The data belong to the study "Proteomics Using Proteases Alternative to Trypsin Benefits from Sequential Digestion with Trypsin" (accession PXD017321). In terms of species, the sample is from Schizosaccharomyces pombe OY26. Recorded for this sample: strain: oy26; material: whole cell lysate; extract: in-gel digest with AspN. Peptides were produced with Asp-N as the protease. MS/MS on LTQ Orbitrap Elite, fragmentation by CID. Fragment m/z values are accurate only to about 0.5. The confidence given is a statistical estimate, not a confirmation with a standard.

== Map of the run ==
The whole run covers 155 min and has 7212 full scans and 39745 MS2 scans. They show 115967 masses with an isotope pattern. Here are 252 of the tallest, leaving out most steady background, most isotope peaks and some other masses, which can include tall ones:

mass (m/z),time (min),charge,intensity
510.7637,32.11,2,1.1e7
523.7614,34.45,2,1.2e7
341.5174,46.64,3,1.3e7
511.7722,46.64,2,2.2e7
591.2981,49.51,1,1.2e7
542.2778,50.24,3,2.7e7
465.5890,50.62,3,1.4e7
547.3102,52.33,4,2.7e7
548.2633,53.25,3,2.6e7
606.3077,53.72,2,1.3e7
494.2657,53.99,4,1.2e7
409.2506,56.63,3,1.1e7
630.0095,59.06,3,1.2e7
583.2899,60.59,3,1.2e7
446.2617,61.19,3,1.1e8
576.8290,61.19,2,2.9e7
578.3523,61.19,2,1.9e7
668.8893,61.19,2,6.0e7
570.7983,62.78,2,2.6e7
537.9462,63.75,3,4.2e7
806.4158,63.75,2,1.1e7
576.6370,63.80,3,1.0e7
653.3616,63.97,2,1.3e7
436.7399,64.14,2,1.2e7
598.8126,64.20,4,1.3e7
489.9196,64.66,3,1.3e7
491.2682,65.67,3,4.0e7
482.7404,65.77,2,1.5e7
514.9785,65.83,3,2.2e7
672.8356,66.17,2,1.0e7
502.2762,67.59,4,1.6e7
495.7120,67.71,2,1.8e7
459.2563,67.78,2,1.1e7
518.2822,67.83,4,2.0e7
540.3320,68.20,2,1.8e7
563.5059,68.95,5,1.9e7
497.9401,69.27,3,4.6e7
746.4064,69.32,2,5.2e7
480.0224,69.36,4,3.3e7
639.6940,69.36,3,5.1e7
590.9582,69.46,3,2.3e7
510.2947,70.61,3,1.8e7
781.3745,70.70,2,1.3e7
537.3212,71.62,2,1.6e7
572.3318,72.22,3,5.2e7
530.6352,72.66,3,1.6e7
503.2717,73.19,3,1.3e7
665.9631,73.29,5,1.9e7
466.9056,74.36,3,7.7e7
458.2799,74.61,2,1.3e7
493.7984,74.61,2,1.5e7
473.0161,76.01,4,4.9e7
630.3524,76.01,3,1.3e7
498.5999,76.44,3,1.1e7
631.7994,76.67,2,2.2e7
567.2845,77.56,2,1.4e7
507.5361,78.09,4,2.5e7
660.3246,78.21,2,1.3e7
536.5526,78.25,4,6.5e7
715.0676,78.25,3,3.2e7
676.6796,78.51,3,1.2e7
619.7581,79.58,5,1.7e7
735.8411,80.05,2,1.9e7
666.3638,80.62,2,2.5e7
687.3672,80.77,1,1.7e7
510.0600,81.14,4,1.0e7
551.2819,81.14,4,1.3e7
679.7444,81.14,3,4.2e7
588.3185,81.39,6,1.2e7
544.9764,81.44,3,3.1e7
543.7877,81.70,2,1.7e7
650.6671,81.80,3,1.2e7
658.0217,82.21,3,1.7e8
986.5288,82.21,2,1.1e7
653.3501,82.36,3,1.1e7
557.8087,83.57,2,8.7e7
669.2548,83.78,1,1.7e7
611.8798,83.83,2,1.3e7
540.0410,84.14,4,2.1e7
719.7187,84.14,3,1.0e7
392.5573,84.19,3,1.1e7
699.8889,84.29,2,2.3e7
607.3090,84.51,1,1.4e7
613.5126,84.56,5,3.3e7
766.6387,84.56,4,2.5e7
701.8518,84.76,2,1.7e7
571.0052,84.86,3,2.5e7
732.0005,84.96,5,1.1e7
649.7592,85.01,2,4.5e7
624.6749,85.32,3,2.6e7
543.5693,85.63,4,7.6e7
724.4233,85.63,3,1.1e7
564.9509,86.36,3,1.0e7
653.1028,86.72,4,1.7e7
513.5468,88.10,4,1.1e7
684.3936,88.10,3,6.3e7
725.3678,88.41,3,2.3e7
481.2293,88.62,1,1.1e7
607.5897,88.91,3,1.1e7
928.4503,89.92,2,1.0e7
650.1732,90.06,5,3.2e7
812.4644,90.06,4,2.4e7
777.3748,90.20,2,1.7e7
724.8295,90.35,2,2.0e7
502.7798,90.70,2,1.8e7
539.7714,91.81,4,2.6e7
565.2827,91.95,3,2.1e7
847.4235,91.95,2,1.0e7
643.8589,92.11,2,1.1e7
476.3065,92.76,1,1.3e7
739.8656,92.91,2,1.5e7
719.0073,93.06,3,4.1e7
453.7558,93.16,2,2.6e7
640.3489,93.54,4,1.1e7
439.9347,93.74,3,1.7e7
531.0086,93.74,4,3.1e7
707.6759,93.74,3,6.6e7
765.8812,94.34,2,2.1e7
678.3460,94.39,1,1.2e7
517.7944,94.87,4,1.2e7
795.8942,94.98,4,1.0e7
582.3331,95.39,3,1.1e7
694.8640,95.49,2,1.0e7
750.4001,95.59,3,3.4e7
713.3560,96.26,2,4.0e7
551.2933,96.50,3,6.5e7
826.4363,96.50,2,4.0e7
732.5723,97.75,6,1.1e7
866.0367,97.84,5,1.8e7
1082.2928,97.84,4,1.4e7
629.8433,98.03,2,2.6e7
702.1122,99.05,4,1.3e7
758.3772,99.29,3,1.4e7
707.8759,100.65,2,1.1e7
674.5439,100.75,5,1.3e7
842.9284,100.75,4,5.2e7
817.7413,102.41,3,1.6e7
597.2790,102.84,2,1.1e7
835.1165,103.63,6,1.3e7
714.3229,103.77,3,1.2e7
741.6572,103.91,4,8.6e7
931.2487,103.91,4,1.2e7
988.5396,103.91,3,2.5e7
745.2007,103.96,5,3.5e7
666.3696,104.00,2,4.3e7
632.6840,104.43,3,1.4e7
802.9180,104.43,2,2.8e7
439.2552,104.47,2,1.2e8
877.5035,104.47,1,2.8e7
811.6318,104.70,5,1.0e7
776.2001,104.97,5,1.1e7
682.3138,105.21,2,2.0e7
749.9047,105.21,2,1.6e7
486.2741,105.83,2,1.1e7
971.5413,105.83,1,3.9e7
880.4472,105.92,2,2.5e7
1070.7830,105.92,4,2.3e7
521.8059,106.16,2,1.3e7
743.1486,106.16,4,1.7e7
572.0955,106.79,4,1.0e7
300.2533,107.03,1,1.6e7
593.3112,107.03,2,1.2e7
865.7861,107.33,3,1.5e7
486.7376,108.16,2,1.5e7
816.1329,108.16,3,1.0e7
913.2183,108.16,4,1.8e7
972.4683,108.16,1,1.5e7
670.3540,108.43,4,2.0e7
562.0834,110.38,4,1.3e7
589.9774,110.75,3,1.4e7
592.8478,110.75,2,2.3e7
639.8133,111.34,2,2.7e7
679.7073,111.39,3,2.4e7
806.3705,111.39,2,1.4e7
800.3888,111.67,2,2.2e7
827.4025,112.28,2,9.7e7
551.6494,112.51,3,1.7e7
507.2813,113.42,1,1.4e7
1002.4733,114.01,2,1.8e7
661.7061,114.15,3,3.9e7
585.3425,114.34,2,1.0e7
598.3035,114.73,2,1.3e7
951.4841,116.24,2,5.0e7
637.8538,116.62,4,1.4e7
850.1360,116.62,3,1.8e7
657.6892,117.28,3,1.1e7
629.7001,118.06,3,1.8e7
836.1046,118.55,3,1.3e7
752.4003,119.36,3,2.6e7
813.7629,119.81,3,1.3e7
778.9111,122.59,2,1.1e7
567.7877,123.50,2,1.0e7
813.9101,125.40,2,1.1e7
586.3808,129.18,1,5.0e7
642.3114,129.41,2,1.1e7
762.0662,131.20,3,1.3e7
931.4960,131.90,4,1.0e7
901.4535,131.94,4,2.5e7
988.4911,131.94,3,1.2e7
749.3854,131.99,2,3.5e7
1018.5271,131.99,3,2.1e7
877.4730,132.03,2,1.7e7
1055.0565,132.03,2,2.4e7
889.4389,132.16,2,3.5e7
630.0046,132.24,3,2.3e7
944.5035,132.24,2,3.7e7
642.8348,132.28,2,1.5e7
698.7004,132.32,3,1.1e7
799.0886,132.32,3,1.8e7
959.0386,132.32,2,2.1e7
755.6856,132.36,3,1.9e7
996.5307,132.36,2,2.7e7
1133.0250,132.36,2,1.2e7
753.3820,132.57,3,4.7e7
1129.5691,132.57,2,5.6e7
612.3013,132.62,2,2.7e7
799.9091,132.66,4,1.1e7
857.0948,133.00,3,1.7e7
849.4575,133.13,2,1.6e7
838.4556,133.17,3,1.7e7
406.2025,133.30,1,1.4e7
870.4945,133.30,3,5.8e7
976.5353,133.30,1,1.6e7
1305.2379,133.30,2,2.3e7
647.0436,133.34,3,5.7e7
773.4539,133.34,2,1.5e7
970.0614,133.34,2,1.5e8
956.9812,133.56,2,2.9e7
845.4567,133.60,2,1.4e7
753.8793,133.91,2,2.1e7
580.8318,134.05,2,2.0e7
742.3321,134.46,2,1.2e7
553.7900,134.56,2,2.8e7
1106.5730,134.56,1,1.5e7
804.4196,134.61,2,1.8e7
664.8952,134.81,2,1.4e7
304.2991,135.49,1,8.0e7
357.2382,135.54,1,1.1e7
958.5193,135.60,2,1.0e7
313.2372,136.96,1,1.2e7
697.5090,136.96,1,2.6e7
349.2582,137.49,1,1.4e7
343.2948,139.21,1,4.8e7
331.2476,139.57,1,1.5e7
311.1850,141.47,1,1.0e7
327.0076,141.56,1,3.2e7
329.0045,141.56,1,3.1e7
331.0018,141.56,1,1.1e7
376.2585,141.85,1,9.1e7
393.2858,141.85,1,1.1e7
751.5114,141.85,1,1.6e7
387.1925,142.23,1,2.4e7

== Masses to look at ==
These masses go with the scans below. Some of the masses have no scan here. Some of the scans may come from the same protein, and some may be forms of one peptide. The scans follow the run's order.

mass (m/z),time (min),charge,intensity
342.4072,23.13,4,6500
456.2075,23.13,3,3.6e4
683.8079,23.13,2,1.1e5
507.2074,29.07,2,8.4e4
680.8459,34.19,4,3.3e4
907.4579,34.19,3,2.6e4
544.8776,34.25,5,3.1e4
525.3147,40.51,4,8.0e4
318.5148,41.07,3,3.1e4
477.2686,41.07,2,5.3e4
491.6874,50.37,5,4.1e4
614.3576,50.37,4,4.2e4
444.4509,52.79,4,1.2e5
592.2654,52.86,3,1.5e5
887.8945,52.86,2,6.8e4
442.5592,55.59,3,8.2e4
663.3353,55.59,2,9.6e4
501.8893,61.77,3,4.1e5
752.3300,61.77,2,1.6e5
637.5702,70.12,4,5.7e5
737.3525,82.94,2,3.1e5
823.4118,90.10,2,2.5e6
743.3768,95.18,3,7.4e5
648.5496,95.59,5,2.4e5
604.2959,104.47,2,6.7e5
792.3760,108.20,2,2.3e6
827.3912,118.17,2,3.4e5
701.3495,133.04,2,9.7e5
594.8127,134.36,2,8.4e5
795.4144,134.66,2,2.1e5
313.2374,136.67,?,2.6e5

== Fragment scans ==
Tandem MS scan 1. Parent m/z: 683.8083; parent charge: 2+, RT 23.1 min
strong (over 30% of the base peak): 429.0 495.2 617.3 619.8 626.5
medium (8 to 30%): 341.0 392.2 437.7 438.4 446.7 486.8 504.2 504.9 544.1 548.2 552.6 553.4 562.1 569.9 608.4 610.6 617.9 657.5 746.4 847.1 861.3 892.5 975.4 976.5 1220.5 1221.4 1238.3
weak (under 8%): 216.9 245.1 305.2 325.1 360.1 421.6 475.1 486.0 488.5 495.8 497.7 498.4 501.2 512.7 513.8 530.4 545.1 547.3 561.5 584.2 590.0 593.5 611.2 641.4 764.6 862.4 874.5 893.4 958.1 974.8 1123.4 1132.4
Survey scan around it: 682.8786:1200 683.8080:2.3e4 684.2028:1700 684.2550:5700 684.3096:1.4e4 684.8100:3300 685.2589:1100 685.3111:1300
Fragment matches:
305.2	y3
392.2	y4
892.5	y8
446.7	y8^2
504.2	y9^2
626.5	y11^2
245.1	b2
360.1	b3
475.1	b4
562.1	b5
975.4	b8
1220.5	b11
874.5	y8-H2O
437.7	y8-H2O^2
495.2	y9-H2O^2
617.3	y11-H2O^2
544.1	b5-H2O
1132.4	b10-NH3
893.4	y8 13C
976.5	b8 13C
1221.4	b11 13C
Proposed peptides:
1) DEDDSERKSSAK, probability 99%
Source protein: Probable eukaryotic translation initiation factor 2 subunit beta (tif212, P56329)

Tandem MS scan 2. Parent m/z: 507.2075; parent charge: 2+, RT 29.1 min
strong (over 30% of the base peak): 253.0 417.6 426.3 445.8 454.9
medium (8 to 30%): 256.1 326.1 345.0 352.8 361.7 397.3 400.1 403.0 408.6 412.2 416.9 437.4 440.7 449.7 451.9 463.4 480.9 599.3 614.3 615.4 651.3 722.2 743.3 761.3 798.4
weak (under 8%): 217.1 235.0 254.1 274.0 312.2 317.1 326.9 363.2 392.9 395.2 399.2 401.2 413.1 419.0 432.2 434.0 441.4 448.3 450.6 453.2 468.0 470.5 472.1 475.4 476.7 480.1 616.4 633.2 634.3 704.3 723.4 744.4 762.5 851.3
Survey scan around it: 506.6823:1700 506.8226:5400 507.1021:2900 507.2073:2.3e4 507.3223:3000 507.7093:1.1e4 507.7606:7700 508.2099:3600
Fragment matches:
363.2	y4
614.3	y6
761.3	y7
449.7	y8^2
253.0	b2
400.1	b3
651.3	b5
326.1	b5^2
722.2	b6
361.7	b6^2
851.3	b7
426.3	b7^2
454.9	b8^2
274.0	y3-H2O
743.3	y7-H2O
235.0	b2-H2O
633.2	b5-H2O
704.3	b6-H2O
445.8	b8-H2O^2
723.4	b6 13C
744.4	y7-H2O 13C
762.5	y7 13C
Proposed peptides:
1) DHFNHAEGS, probability 99%
Source protein: Dolichyl-diphosphooligosaccharide--protein glycosyltransferase subunit wbp1 (wbp1, O59866)

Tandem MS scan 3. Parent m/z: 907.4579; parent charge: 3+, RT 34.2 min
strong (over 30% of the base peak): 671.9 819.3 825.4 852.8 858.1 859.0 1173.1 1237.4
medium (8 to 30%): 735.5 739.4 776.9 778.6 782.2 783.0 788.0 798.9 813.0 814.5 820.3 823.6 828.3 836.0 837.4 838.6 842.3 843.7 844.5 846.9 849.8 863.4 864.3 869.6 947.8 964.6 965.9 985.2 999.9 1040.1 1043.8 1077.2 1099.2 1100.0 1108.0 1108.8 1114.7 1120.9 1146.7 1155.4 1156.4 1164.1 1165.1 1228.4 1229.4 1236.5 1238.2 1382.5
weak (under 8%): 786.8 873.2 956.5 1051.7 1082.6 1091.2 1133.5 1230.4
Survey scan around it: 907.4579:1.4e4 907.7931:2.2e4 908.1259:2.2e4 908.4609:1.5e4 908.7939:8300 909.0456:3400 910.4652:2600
Fragment matches:
819.3	y15^2
947.8	y17^2
1077.2	y19^2
1120.9	y20^2
842.3	b14^2
964.6	b17^2
1043.8	b19^2
1108.0	b20^2
Proposed peptides:
1) DMFSSMKKKKKSKKSSASAEEQTE, probability 99%
Source protein: Probable eukaryotic translation initiation factor 2 subunit beta (tif212, P56329)

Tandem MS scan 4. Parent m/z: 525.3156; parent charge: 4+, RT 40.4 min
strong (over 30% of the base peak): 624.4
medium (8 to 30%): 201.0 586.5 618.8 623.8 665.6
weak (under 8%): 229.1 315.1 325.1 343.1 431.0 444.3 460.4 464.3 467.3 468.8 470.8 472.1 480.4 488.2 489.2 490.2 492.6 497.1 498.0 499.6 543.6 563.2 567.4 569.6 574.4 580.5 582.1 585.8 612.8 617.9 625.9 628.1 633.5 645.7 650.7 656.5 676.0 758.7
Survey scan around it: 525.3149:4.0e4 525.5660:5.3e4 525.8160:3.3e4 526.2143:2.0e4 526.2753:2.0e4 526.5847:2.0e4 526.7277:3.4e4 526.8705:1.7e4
Fragment matches:
543.6	y14^3
586.5	y16^3
624.4	y17^3
229.1	b2
343.1	b3
325.1	b3-H2O
201.0	a2
Proposed peptides:
1) DLNGALPEKKKKPKKSVAF, probability 80%
2) something unlisted, probability 20%
Source protein: Probable eukaryotic translation initiation factor 2 subunit beta (tif212, P56329), if the peptide is right

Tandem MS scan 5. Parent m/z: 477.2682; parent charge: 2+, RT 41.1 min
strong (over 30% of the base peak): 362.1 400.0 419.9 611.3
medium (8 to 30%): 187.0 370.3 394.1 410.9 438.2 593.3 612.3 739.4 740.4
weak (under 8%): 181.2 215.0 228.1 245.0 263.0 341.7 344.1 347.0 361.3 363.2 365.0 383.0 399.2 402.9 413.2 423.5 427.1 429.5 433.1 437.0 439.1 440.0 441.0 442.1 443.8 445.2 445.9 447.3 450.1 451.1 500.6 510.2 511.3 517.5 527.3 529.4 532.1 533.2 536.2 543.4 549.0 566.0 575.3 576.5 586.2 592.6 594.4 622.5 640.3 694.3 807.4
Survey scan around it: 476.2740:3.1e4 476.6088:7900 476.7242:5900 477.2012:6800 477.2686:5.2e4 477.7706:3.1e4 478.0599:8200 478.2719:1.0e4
Fragment matches:
510.2	y4
611.3	y5
739.4	y6
370.3	y6^2
419.9	y7^2
215.0	b2
694.3	b6
807.4	b7
593.3	y5-H2O
410.9	y7-H2O^2
427.1	b4-NH3
187.0	a2
594.4	y5-H2O 13C
612.3	y5 13C
740.4	y6 13C
Proposed peptides:
1) DVKTSYIK, probability 99%
Source protein: Dolichyl-diphosphooligosaccharide--protein glycosyltransferase subunit wbp1 (wbp1, O59866)

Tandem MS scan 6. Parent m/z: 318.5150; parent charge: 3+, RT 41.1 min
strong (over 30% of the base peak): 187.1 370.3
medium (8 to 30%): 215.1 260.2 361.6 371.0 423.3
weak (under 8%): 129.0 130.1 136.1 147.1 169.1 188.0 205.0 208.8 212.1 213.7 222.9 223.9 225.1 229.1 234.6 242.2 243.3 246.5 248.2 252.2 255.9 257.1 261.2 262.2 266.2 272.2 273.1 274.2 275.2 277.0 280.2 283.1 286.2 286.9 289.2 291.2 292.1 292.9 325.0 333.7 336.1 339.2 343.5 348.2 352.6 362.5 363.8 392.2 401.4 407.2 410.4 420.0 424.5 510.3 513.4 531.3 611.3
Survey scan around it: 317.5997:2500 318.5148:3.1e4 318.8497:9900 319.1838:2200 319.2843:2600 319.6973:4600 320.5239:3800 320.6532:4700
Same neutral mass as scan 5, at another charge and at about the same time. The peaks in common include scan 5's b2, y4, y5 and y6^2.
Fragment matches:
147.1	y1
260.2	y2
423.3	y3
510.3	y4
611.3	y5
370.3	y6^2
215.1	b2
531.3	b5
187.1	a2
361.6	y6-H2O^2 or y6-NH3^2
136.1	Imm-Y
424.5	y3 13C
Proposed peptides:
1) DVKTSYIK, probability 99%
Source protein: Dolichyl-diphosphooligosaccharide--protein glycosyltransferase subunit wbp1 (wbp1, O59866)

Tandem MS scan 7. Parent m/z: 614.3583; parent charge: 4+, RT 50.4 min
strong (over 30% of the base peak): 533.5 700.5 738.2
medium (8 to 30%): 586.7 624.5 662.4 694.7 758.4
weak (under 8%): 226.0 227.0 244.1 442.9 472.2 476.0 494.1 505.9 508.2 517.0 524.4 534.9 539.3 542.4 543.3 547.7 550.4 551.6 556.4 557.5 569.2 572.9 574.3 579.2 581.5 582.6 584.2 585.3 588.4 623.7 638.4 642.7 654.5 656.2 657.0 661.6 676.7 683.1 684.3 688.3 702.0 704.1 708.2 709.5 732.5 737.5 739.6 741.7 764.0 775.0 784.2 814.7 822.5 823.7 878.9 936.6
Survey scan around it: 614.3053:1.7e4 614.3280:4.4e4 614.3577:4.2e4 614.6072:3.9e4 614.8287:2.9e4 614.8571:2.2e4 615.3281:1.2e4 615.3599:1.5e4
Fragment matches:
814.7	y14^2
624.5	y17^3
244.1	b2
585.3	b5
662.4	y6-NH3
226.0	b2-H2O
700.5	y19^3 or y12-H2O^2
738.2	y20^3 or b7-H2O
758.4	y7-H2O or y13^2
Proposed peptides:
1) DQIDLNGALPEKKKKPKKSVAF, probability 95%
Source protein: Probable eukaryotic translation initiation factor 2 subunit beta (tif212, P56329)

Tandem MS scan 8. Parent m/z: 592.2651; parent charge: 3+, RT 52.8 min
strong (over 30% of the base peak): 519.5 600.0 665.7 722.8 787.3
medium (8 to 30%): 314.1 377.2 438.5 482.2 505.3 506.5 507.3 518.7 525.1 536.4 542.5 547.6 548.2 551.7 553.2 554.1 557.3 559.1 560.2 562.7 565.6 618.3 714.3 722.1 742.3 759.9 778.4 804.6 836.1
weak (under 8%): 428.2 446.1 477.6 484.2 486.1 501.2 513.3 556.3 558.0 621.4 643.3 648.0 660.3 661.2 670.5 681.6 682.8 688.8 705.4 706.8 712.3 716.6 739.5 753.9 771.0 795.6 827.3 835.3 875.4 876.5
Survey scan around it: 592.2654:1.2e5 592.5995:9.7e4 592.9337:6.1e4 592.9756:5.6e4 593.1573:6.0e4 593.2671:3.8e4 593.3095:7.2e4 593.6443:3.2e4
Fragment matches:
377.2	y3
505.3	y4
618.3	y5
804.6	y6
875.4	y7
438.5	y7^2
600.0	y10^2
665.7	y11^2
722.8	y12^2
787.3	y13^2
525.1	y13^3
554.1	y14^3
446.1	b4
314.1	b3-H2O
428.2	b4-H2O
559.1	b5-H2O
560.2	b5-NH3
Proposed peptides:
1) DSENMGEHAWLKSDR, probability 99%
Source protein: Probable eukaryotic translation initiation factor 2 subunit beta (tif212, P56329)

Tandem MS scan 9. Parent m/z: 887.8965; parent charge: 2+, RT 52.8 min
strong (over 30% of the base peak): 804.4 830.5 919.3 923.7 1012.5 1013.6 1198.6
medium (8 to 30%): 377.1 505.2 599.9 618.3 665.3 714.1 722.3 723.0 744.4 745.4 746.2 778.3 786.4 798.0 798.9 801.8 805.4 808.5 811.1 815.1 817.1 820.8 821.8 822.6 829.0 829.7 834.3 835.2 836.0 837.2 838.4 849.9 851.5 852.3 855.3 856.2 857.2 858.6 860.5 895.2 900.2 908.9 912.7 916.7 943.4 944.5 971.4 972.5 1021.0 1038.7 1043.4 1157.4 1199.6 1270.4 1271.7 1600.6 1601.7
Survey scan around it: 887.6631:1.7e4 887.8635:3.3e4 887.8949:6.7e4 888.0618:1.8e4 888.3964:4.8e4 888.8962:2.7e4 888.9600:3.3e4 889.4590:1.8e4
Same neutral mass as scan 8, at another charge and at about the same time. Recurring here: that scan's y3, y4, y5, y6, y10^2, y11^2 and y12^2.
Fragment matches:
377.1	y3
505.2	y4
618.3	y5
804.4	y6
1012.5	y8
1198.6	y10
599.9	y10^2
665.3	y11^2
722.3	y12^2
830.5	y14^2
900.2	b8
971.4	b9
1157.4	b10
1270.4	b11
1600.6	b14
786.4	y6-H2O
746.2	b7-NH3
943.4	a9
805.4	y6 13C
972.5	b9 13C
1013.6	y8 13C
1199.6	y10 13C
1601.7	b14 13C
Proposed peptides:
1) DSENMGEHAWLKSDR, probability 99%
Source protein: Probable eukaryotic translation initiation factor 2 subunit beta (tif212, P56329)

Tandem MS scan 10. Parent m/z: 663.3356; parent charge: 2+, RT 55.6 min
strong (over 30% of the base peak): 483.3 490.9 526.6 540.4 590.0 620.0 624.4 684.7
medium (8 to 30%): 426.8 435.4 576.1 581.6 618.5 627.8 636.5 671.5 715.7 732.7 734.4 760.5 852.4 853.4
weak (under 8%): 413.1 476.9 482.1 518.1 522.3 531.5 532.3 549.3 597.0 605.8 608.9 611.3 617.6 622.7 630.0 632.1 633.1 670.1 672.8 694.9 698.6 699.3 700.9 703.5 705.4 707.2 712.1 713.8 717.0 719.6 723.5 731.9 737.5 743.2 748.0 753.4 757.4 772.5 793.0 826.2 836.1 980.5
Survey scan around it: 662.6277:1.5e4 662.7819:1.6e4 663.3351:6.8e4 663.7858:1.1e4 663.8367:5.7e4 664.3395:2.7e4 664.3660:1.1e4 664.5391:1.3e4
Fragment matches:
611.3	y5
852.4	b7
426.8	b7^2
590.0	b10^2
490.9	b8^2 or y8-H2O^2
540.4	b9^2 or y9-H2O^2
853.4	b7 13C
Proposed peptides:
1) DLVC(+57.02)RAHQVVE, probability 99%
Source protein: Serine/threonine-protein phosphatase PP1-1 (dis2, P13681)

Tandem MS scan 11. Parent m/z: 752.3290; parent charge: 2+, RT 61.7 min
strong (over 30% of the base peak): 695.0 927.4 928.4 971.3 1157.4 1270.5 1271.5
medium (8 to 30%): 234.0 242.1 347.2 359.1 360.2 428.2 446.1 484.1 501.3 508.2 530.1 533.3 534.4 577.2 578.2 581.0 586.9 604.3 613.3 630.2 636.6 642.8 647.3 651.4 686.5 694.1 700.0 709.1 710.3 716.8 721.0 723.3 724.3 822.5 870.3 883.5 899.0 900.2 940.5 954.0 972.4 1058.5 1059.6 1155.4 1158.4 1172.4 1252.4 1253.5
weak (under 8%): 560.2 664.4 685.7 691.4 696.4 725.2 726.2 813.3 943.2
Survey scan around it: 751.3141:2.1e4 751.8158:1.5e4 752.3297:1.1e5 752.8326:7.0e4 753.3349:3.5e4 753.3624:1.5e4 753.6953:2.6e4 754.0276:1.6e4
Relative to scan 8, this peptide measures about 271.13 Da lighter. The peaks in common include that scan's b4. Shifted by that mass, divided by the ion's charge: scan 8's y4 to 234.0 (y2 here), y5 to 347.2 (y3 here), y6 to 533.3 (y4 here), y7 to 604.3 (y5 here), y12^2 to 586.9 (y10^2 here).
Fragment matches:
234.0	y2
347.2	y3
533.3	y4
604.3	y5
870.3	y7
927.4	y8
1058.5	y9
1172.4	y10
586.9	y10^2
651.4	y11^2
695.0	y12^2
446.1	b4
577.2	b5
900.2	b8
971.3	b9
1157.4	b10
1270.5	b11
685.7	y12-H2O^2
428.2	b4-H2O
560.2	b5-NH3
1252.4	b11-H2O
1253.5	b11-NH3
943.2	a9
534.4	y4 13C
928.4	y8 13C
972.4	b9 13C
1059.6	y9 13C
1158.4	b10 13C
1271.5	b11 13C
Proposed peptides:
1) DSENMGEHAWLKS, probability 99%
Source protein: Probable eukaryotic translation initiation factor 2 subunit beta (tif212, P56329)

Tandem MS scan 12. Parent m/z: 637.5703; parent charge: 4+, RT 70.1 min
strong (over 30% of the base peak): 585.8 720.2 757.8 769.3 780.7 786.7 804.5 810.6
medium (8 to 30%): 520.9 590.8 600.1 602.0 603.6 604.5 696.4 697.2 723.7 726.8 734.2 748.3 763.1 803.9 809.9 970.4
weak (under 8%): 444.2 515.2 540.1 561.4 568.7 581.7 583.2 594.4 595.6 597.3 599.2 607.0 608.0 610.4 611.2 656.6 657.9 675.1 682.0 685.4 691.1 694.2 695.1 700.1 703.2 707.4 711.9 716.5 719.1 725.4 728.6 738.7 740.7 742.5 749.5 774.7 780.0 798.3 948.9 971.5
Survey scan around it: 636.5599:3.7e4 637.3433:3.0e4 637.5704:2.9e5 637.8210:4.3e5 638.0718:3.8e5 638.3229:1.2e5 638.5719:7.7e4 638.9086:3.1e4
Fragment matches:
585.8	y9^2
515.2	b5
590.8	b11^2
810.6	y14-H2O^2 or b15^2
Proposed peptides:
1) DRGVSFTFGPDVVSRFLHKHDM, probability 70%
2) something unlisted, probability 30%
Source protein: Serine/threonine-protein phosphatase PP1-1 (dis2, P13681), if the peptide is right

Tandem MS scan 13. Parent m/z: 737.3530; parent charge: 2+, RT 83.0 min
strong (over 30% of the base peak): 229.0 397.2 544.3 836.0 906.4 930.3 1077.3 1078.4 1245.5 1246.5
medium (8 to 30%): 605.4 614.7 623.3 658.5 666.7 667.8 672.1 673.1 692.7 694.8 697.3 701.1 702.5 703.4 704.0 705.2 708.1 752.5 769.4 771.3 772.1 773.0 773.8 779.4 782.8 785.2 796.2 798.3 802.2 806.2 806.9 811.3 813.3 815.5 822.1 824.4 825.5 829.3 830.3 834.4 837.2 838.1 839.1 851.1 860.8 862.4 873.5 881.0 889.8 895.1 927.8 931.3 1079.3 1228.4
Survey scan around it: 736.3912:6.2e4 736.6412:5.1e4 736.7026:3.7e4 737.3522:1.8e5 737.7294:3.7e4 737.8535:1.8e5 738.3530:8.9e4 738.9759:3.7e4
Fragment matches:
229.0	y2
397.2	y4
544.3	y5
772.1	b6
829.3	b7
930.3	b8
1077.3	b9
1245.5	b11
811.3	b7-H2O
1228.4	b11-NH3
931.3	b8 13C
1078.4	b9 13C
1246.5	b11 13C
Proposed peptides:
1) DEQRENGTFPAPI, probability 99%
Source protein: Cytochrome c oxidase subunit 12, mitochondrial (cox12, O94581)

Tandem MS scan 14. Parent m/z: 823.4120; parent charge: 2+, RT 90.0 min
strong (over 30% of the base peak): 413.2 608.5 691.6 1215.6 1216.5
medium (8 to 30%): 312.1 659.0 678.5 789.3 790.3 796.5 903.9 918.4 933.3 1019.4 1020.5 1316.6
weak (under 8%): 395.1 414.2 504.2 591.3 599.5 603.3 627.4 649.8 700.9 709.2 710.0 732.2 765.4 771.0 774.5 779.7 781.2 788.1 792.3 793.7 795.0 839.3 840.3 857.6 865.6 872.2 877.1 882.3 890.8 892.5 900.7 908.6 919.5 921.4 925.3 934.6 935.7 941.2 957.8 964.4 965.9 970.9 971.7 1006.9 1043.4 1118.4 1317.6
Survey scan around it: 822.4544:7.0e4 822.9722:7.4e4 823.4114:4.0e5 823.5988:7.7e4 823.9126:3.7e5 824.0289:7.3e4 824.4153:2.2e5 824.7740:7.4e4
Fragment matches:
504.2	y4
603.3	y5
789.3	y7
395.1	y7^2
918.4	y8
1019.4	y9
1118.4	y10
1215.6	y11
608.5	y11^2
1316.6	y12
659.0	y12^2
627.4	b6
1043.4	b10
312.1	b3-H2O
413.2	b4-H2O
839.3	b8-H2O
790.3	y7 13C
919.5	y8 13C
1020.5	y9 13C
1216.5	y11 13C
1317.6	y12 13C
Proposed peptides:
1) DLTTPVTEGEVDELK, probability 99%
Source protein: Probable eukaryotic translation initiation factor 2 subunit beta (tif212, P56329)

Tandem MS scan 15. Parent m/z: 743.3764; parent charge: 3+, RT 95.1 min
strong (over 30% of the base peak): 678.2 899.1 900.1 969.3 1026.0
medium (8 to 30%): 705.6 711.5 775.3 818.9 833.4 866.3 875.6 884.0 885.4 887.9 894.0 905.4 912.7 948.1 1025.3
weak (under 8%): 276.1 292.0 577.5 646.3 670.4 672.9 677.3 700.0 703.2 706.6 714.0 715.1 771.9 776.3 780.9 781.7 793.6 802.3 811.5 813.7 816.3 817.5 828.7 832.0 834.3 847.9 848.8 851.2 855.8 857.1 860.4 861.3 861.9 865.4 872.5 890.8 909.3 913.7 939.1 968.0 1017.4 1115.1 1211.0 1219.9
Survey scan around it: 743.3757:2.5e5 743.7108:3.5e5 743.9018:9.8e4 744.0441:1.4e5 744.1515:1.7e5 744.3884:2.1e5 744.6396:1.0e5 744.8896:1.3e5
Fragment matches:
292.0	y2
775.3	y7
872.5	y15^2
885.4	b7
833.4	b14^2
884.0	b15^2
912.7	b16^2
969.3	b17^2
1026.0	b18^2
678.2	y6 or b11^2
Proposed peptides:
1) DQIQRIMRPTDVPDTGLLC(+57.02), probability 99%
Source protein: Serine/threonine-protein phosphatase PP1-1 (dis2, P13681)

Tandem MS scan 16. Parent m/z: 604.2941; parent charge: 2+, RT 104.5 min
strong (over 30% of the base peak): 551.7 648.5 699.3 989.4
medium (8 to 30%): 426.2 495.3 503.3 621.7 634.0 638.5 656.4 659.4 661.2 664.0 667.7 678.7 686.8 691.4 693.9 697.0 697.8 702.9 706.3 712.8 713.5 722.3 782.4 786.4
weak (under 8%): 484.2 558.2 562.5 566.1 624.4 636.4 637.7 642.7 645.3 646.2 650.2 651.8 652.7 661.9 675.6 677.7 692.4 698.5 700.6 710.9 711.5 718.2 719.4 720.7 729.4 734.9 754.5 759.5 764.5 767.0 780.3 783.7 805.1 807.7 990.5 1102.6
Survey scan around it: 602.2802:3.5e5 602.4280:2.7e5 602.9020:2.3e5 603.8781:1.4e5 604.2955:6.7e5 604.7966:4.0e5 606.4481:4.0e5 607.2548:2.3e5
Fragment matches:
495.3	y4
782.4	y7
426.2	b3
713.5	b6
989.4	b8
1102.6	b9
764.5	y7-H2O
990.5	b8 13C
Proposed peptides:
1) FDYSSIYILS, probability 35%
2) DGISENPYIIS, probability 25%
3) RGC(+57.02)ALSC(+57.02)AILS, probability 5%
4) something unlisted, probability 35%

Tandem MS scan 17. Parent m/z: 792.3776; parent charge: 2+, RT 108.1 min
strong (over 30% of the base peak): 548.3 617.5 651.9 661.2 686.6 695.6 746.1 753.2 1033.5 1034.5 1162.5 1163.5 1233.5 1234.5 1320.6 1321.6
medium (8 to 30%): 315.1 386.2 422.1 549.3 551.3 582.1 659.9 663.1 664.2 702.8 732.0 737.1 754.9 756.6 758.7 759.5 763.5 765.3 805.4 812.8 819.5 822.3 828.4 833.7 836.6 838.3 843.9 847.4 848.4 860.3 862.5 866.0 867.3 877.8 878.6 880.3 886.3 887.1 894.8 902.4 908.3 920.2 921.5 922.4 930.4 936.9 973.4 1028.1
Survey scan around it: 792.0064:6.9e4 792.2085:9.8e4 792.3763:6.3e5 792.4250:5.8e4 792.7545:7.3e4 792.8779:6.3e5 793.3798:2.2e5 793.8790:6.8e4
Fragment matches:
422.1	y5
551.3	y6
664.2	y7
663.1	b6
1033.5	b9
1162.5	b10
1233.5	b11
617.5	b11^2
1320.6	b12
902.4	b8-H2O
1034.5	b9 13C
1163.5	b10 13C
1234.5	b11 13C
1321.6	b12 13C
Proposed peptides:
1) DLSAFEKELEASSTG, probability 99%
Source protein: Probable eukaryotic translation initiation factor 2 subunit beta (tif212, P56329)

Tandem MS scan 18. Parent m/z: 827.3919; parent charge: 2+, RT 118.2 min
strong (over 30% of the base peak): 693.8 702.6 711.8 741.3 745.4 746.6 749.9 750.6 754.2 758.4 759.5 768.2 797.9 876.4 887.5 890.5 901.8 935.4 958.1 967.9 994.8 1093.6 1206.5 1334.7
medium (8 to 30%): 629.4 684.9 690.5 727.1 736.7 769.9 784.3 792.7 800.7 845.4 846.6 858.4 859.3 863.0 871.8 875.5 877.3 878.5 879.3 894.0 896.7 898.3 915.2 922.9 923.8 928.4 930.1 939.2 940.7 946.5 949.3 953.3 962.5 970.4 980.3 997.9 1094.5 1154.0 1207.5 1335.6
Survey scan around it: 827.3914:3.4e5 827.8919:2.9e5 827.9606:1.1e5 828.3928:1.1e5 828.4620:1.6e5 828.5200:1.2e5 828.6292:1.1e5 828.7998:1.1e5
Fragment matches:
758.4	b7
845.4	b8
946.5	b9
1093.6	b10
1206.5	b11
1334.7	b12
690.5	y6-H2O
878.5	y8-H2O
928.4	b9-H2O
1207.5	b11 13C
1335.6	b12 13C
Proposed peptides:
1) DHDIGGYSTFLQSLT, probability 99%
Source protein: Dolichyl-diphosphooligosaccharide--protein glycosyltransferase subunit wbp1 (wbp1, O59866)

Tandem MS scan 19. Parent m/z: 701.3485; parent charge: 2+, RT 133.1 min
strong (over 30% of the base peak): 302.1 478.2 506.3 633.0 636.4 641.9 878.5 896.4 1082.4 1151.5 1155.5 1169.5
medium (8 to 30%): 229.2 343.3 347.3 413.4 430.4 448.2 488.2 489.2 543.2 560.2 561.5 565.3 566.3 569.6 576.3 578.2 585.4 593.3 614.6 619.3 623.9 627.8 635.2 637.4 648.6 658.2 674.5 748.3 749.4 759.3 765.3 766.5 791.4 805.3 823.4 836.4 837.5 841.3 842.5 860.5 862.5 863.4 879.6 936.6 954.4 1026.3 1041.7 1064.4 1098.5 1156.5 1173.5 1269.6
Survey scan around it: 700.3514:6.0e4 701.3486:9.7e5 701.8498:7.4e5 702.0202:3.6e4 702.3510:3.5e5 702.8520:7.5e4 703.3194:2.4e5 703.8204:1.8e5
Relative to scan 18, the neutral mass is about 252.09 Da lighter. Shifted by that mass: scan 18's b7 to 506.3 (b5 here), b8 to 593.3 (b6 here), b10 to 841.3 (b8 here), b11 to 954.4 (b9 here), b12 to 1082.4 (b10 here).
Fragment matches:
448.2	y4
896.4	y8
1173.5	y11
229.2	b2
343.3	b4
506.3	b5
593.3	b6
841.3	b8
954.4	b9
1082.4	b10
1169.5	b11
302.1	y3-H2O
543.2	y5-H2O
791.4	y7-H2O
1098.5	y10-H2O
1269.6	y12-NH3
488.2	b5-H2O
823.4	b8-H2O
1064.4	b10-H2O
1151.5	b11-H2O
478.2	a5
565.3	a6
842.5	b8 13C
Proposed peptides:
1) DIGGYSTFLQSLT, probability 99%
Source protein: Dolichyl-diphosphooligosaccharide--protein glycosyltransferase subunit wbp1 (wbp1, O59866)

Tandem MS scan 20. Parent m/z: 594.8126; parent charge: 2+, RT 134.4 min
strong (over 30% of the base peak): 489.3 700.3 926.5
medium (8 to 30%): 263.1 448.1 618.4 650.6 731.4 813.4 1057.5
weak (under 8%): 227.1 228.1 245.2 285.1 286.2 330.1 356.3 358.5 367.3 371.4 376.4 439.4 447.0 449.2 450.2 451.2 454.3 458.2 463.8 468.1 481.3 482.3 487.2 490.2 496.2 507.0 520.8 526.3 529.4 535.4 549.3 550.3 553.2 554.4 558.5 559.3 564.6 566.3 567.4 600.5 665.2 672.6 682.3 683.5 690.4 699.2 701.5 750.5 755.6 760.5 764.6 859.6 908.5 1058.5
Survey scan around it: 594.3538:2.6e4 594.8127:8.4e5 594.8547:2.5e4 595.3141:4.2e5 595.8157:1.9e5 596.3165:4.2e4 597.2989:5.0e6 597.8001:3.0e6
Fragment matches:
263.1	y2
489.3	y4
618.4	y5
731.4	y6
330.1	b3
458.2	b4
700.3	b6
813.4	b7
926.5	b8
1057.5	b9
553.2	b5-H2O
682.3	b6-H2O
908.5	b8-H2O
490.2	y4 13C
683.5	b6-H2O 13C
701.5	b6 13C
1058.5	b9 13C
Proposed peptides:
1) DDVQLELIML, probability 99%
Source protein: Dolichyl-diphosphooligosaccharide--protein glycosyltransferase subunit wbp1 (wbp1, O59866)

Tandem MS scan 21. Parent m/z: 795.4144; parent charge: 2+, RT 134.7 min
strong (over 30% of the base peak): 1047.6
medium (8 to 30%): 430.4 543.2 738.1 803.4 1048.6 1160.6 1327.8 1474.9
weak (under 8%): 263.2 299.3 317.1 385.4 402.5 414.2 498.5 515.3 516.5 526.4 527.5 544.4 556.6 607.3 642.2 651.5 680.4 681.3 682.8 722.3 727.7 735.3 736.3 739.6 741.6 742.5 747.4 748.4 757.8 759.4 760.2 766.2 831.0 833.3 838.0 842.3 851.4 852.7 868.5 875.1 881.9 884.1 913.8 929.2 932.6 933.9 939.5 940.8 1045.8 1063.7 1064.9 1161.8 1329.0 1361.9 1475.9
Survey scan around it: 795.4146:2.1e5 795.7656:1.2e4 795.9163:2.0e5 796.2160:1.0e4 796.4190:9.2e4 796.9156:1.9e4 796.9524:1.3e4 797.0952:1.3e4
Fragment matches:
263.2	y2
1047.6	y10
1160.6	y11
317.1	b3
430.4	b4
543.2	b5
739.6	b7
868.5	b8
939.5	b9
1327.8	b13
932.6	y9-H2O
526.4	b5-NH3
515.3	a5
1474.9	y14 or b14
544.4	b5 13C
1048.6	y10 13C
1161.8	y11 13C
1329.0	b13 13C
Proposed peptides:
1) DSNIIPVEAALGFFP, probability 99%
Source protein: Thiamine-repressible acid phosphatase SPBC21H7.03c (SPBC21H7.03c, O60172)

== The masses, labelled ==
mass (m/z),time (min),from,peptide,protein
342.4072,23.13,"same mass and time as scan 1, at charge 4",DEDDSERKSSAK,tif212
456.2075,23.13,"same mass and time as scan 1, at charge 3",DEDDSERKSSAK,tif212
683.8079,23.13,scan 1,DEDDSERKSSAK,tif212
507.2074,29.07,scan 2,DHFNHAEGS,wbp1
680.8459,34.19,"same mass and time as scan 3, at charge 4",DMFSSMKKKKKSKKSSASAEEQTE,tif212
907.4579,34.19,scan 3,DMFSSMKKKKKSKKSSASAEEQTE,tif212
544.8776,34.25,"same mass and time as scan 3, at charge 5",DMFSSMKKKKKSKKSSASAEEQTE,tif212
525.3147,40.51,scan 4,DLNGALPEKKKKPKKSVAF (uncertain),"tif212, if the peptide is right"
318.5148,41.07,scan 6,DVKTSYIK,wbp1
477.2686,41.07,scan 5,DVKTSYIK,wbp1
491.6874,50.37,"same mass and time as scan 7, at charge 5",DQIDLNGALPEKKKKPKKSVAF,tif212
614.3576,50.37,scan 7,DQIDLNGALPEKKKKPKKSVAF,tif212
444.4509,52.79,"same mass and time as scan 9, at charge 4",DSENMGEHAWLKSDR,tif212
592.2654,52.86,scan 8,DSENMGEHAWLKSDR,tif212
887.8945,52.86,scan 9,DSENMGEHAWLKSDR,tif212
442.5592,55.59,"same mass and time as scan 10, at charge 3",DLVC(+57.02)RAHQVVE,dis2
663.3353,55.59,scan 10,DLVC(+57.02)RAHQVVE,dis2
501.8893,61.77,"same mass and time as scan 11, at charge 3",DSENMGEHAWLKS,tif212
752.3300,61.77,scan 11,DSENMGEHAWLKS,tif212
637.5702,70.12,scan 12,DRGVSFTFGPDVVSRFLHKHDM (uncertain),"dis2, if the peptide is right"
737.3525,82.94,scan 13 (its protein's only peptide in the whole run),DEQRENGTFPAPI,cox12 (rests on one peptide)
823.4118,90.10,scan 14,DLTTPVTEGEVDELK,tif212
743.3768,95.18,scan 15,DQIQRIMRPTDVPDTGLLC(+57.02),dis2
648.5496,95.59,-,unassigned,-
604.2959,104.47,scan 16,FDYSSIYILS (only a guess),-
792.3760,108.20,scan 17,DLSAFEKELEASSTG,tif212
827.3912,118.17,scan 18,DHDIGGYSTFLQSLT,wbp1
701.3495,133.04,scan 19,DIGGYSTFLQSLT,wbp1
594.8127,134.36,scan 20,DDVQLELIML,wbp1
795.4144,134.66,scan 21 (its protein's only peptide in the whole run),DSNIIPVEAALGFFP,SPBC21H7.03c (rests on one peptide)
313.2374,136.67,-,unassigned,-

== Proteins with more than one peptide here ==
- Scans 1, 3, 7, 8, 9, 11, 14 and 17: 7 peptides of Probable eukaryotic translation initiation factor 2 subunit beta (tif212, P56329). These scans cover residues 9-30, 51-101, 126-140 and 152-166 of its 321 residues. Scan 4 may belong here too.
- Scans 2, 5, 6, 18, 19 and 20: 5 peptides of Dolichyl-diphosphooligosaccharide--protein glycosyltransferase subunit wbp1 (wbp1, O59866). These scans cover residues 29-43, 48-55, 133-141 and 319-328 of its 437 residues.
- Scans 10 and 15: 2 peptides of Serine/threonine-protein phosphatase PP1-1 (dis2, P13681). These scans cover residues 183-201 and 241-251 of its 327 residues. Scan 12 may belong here too.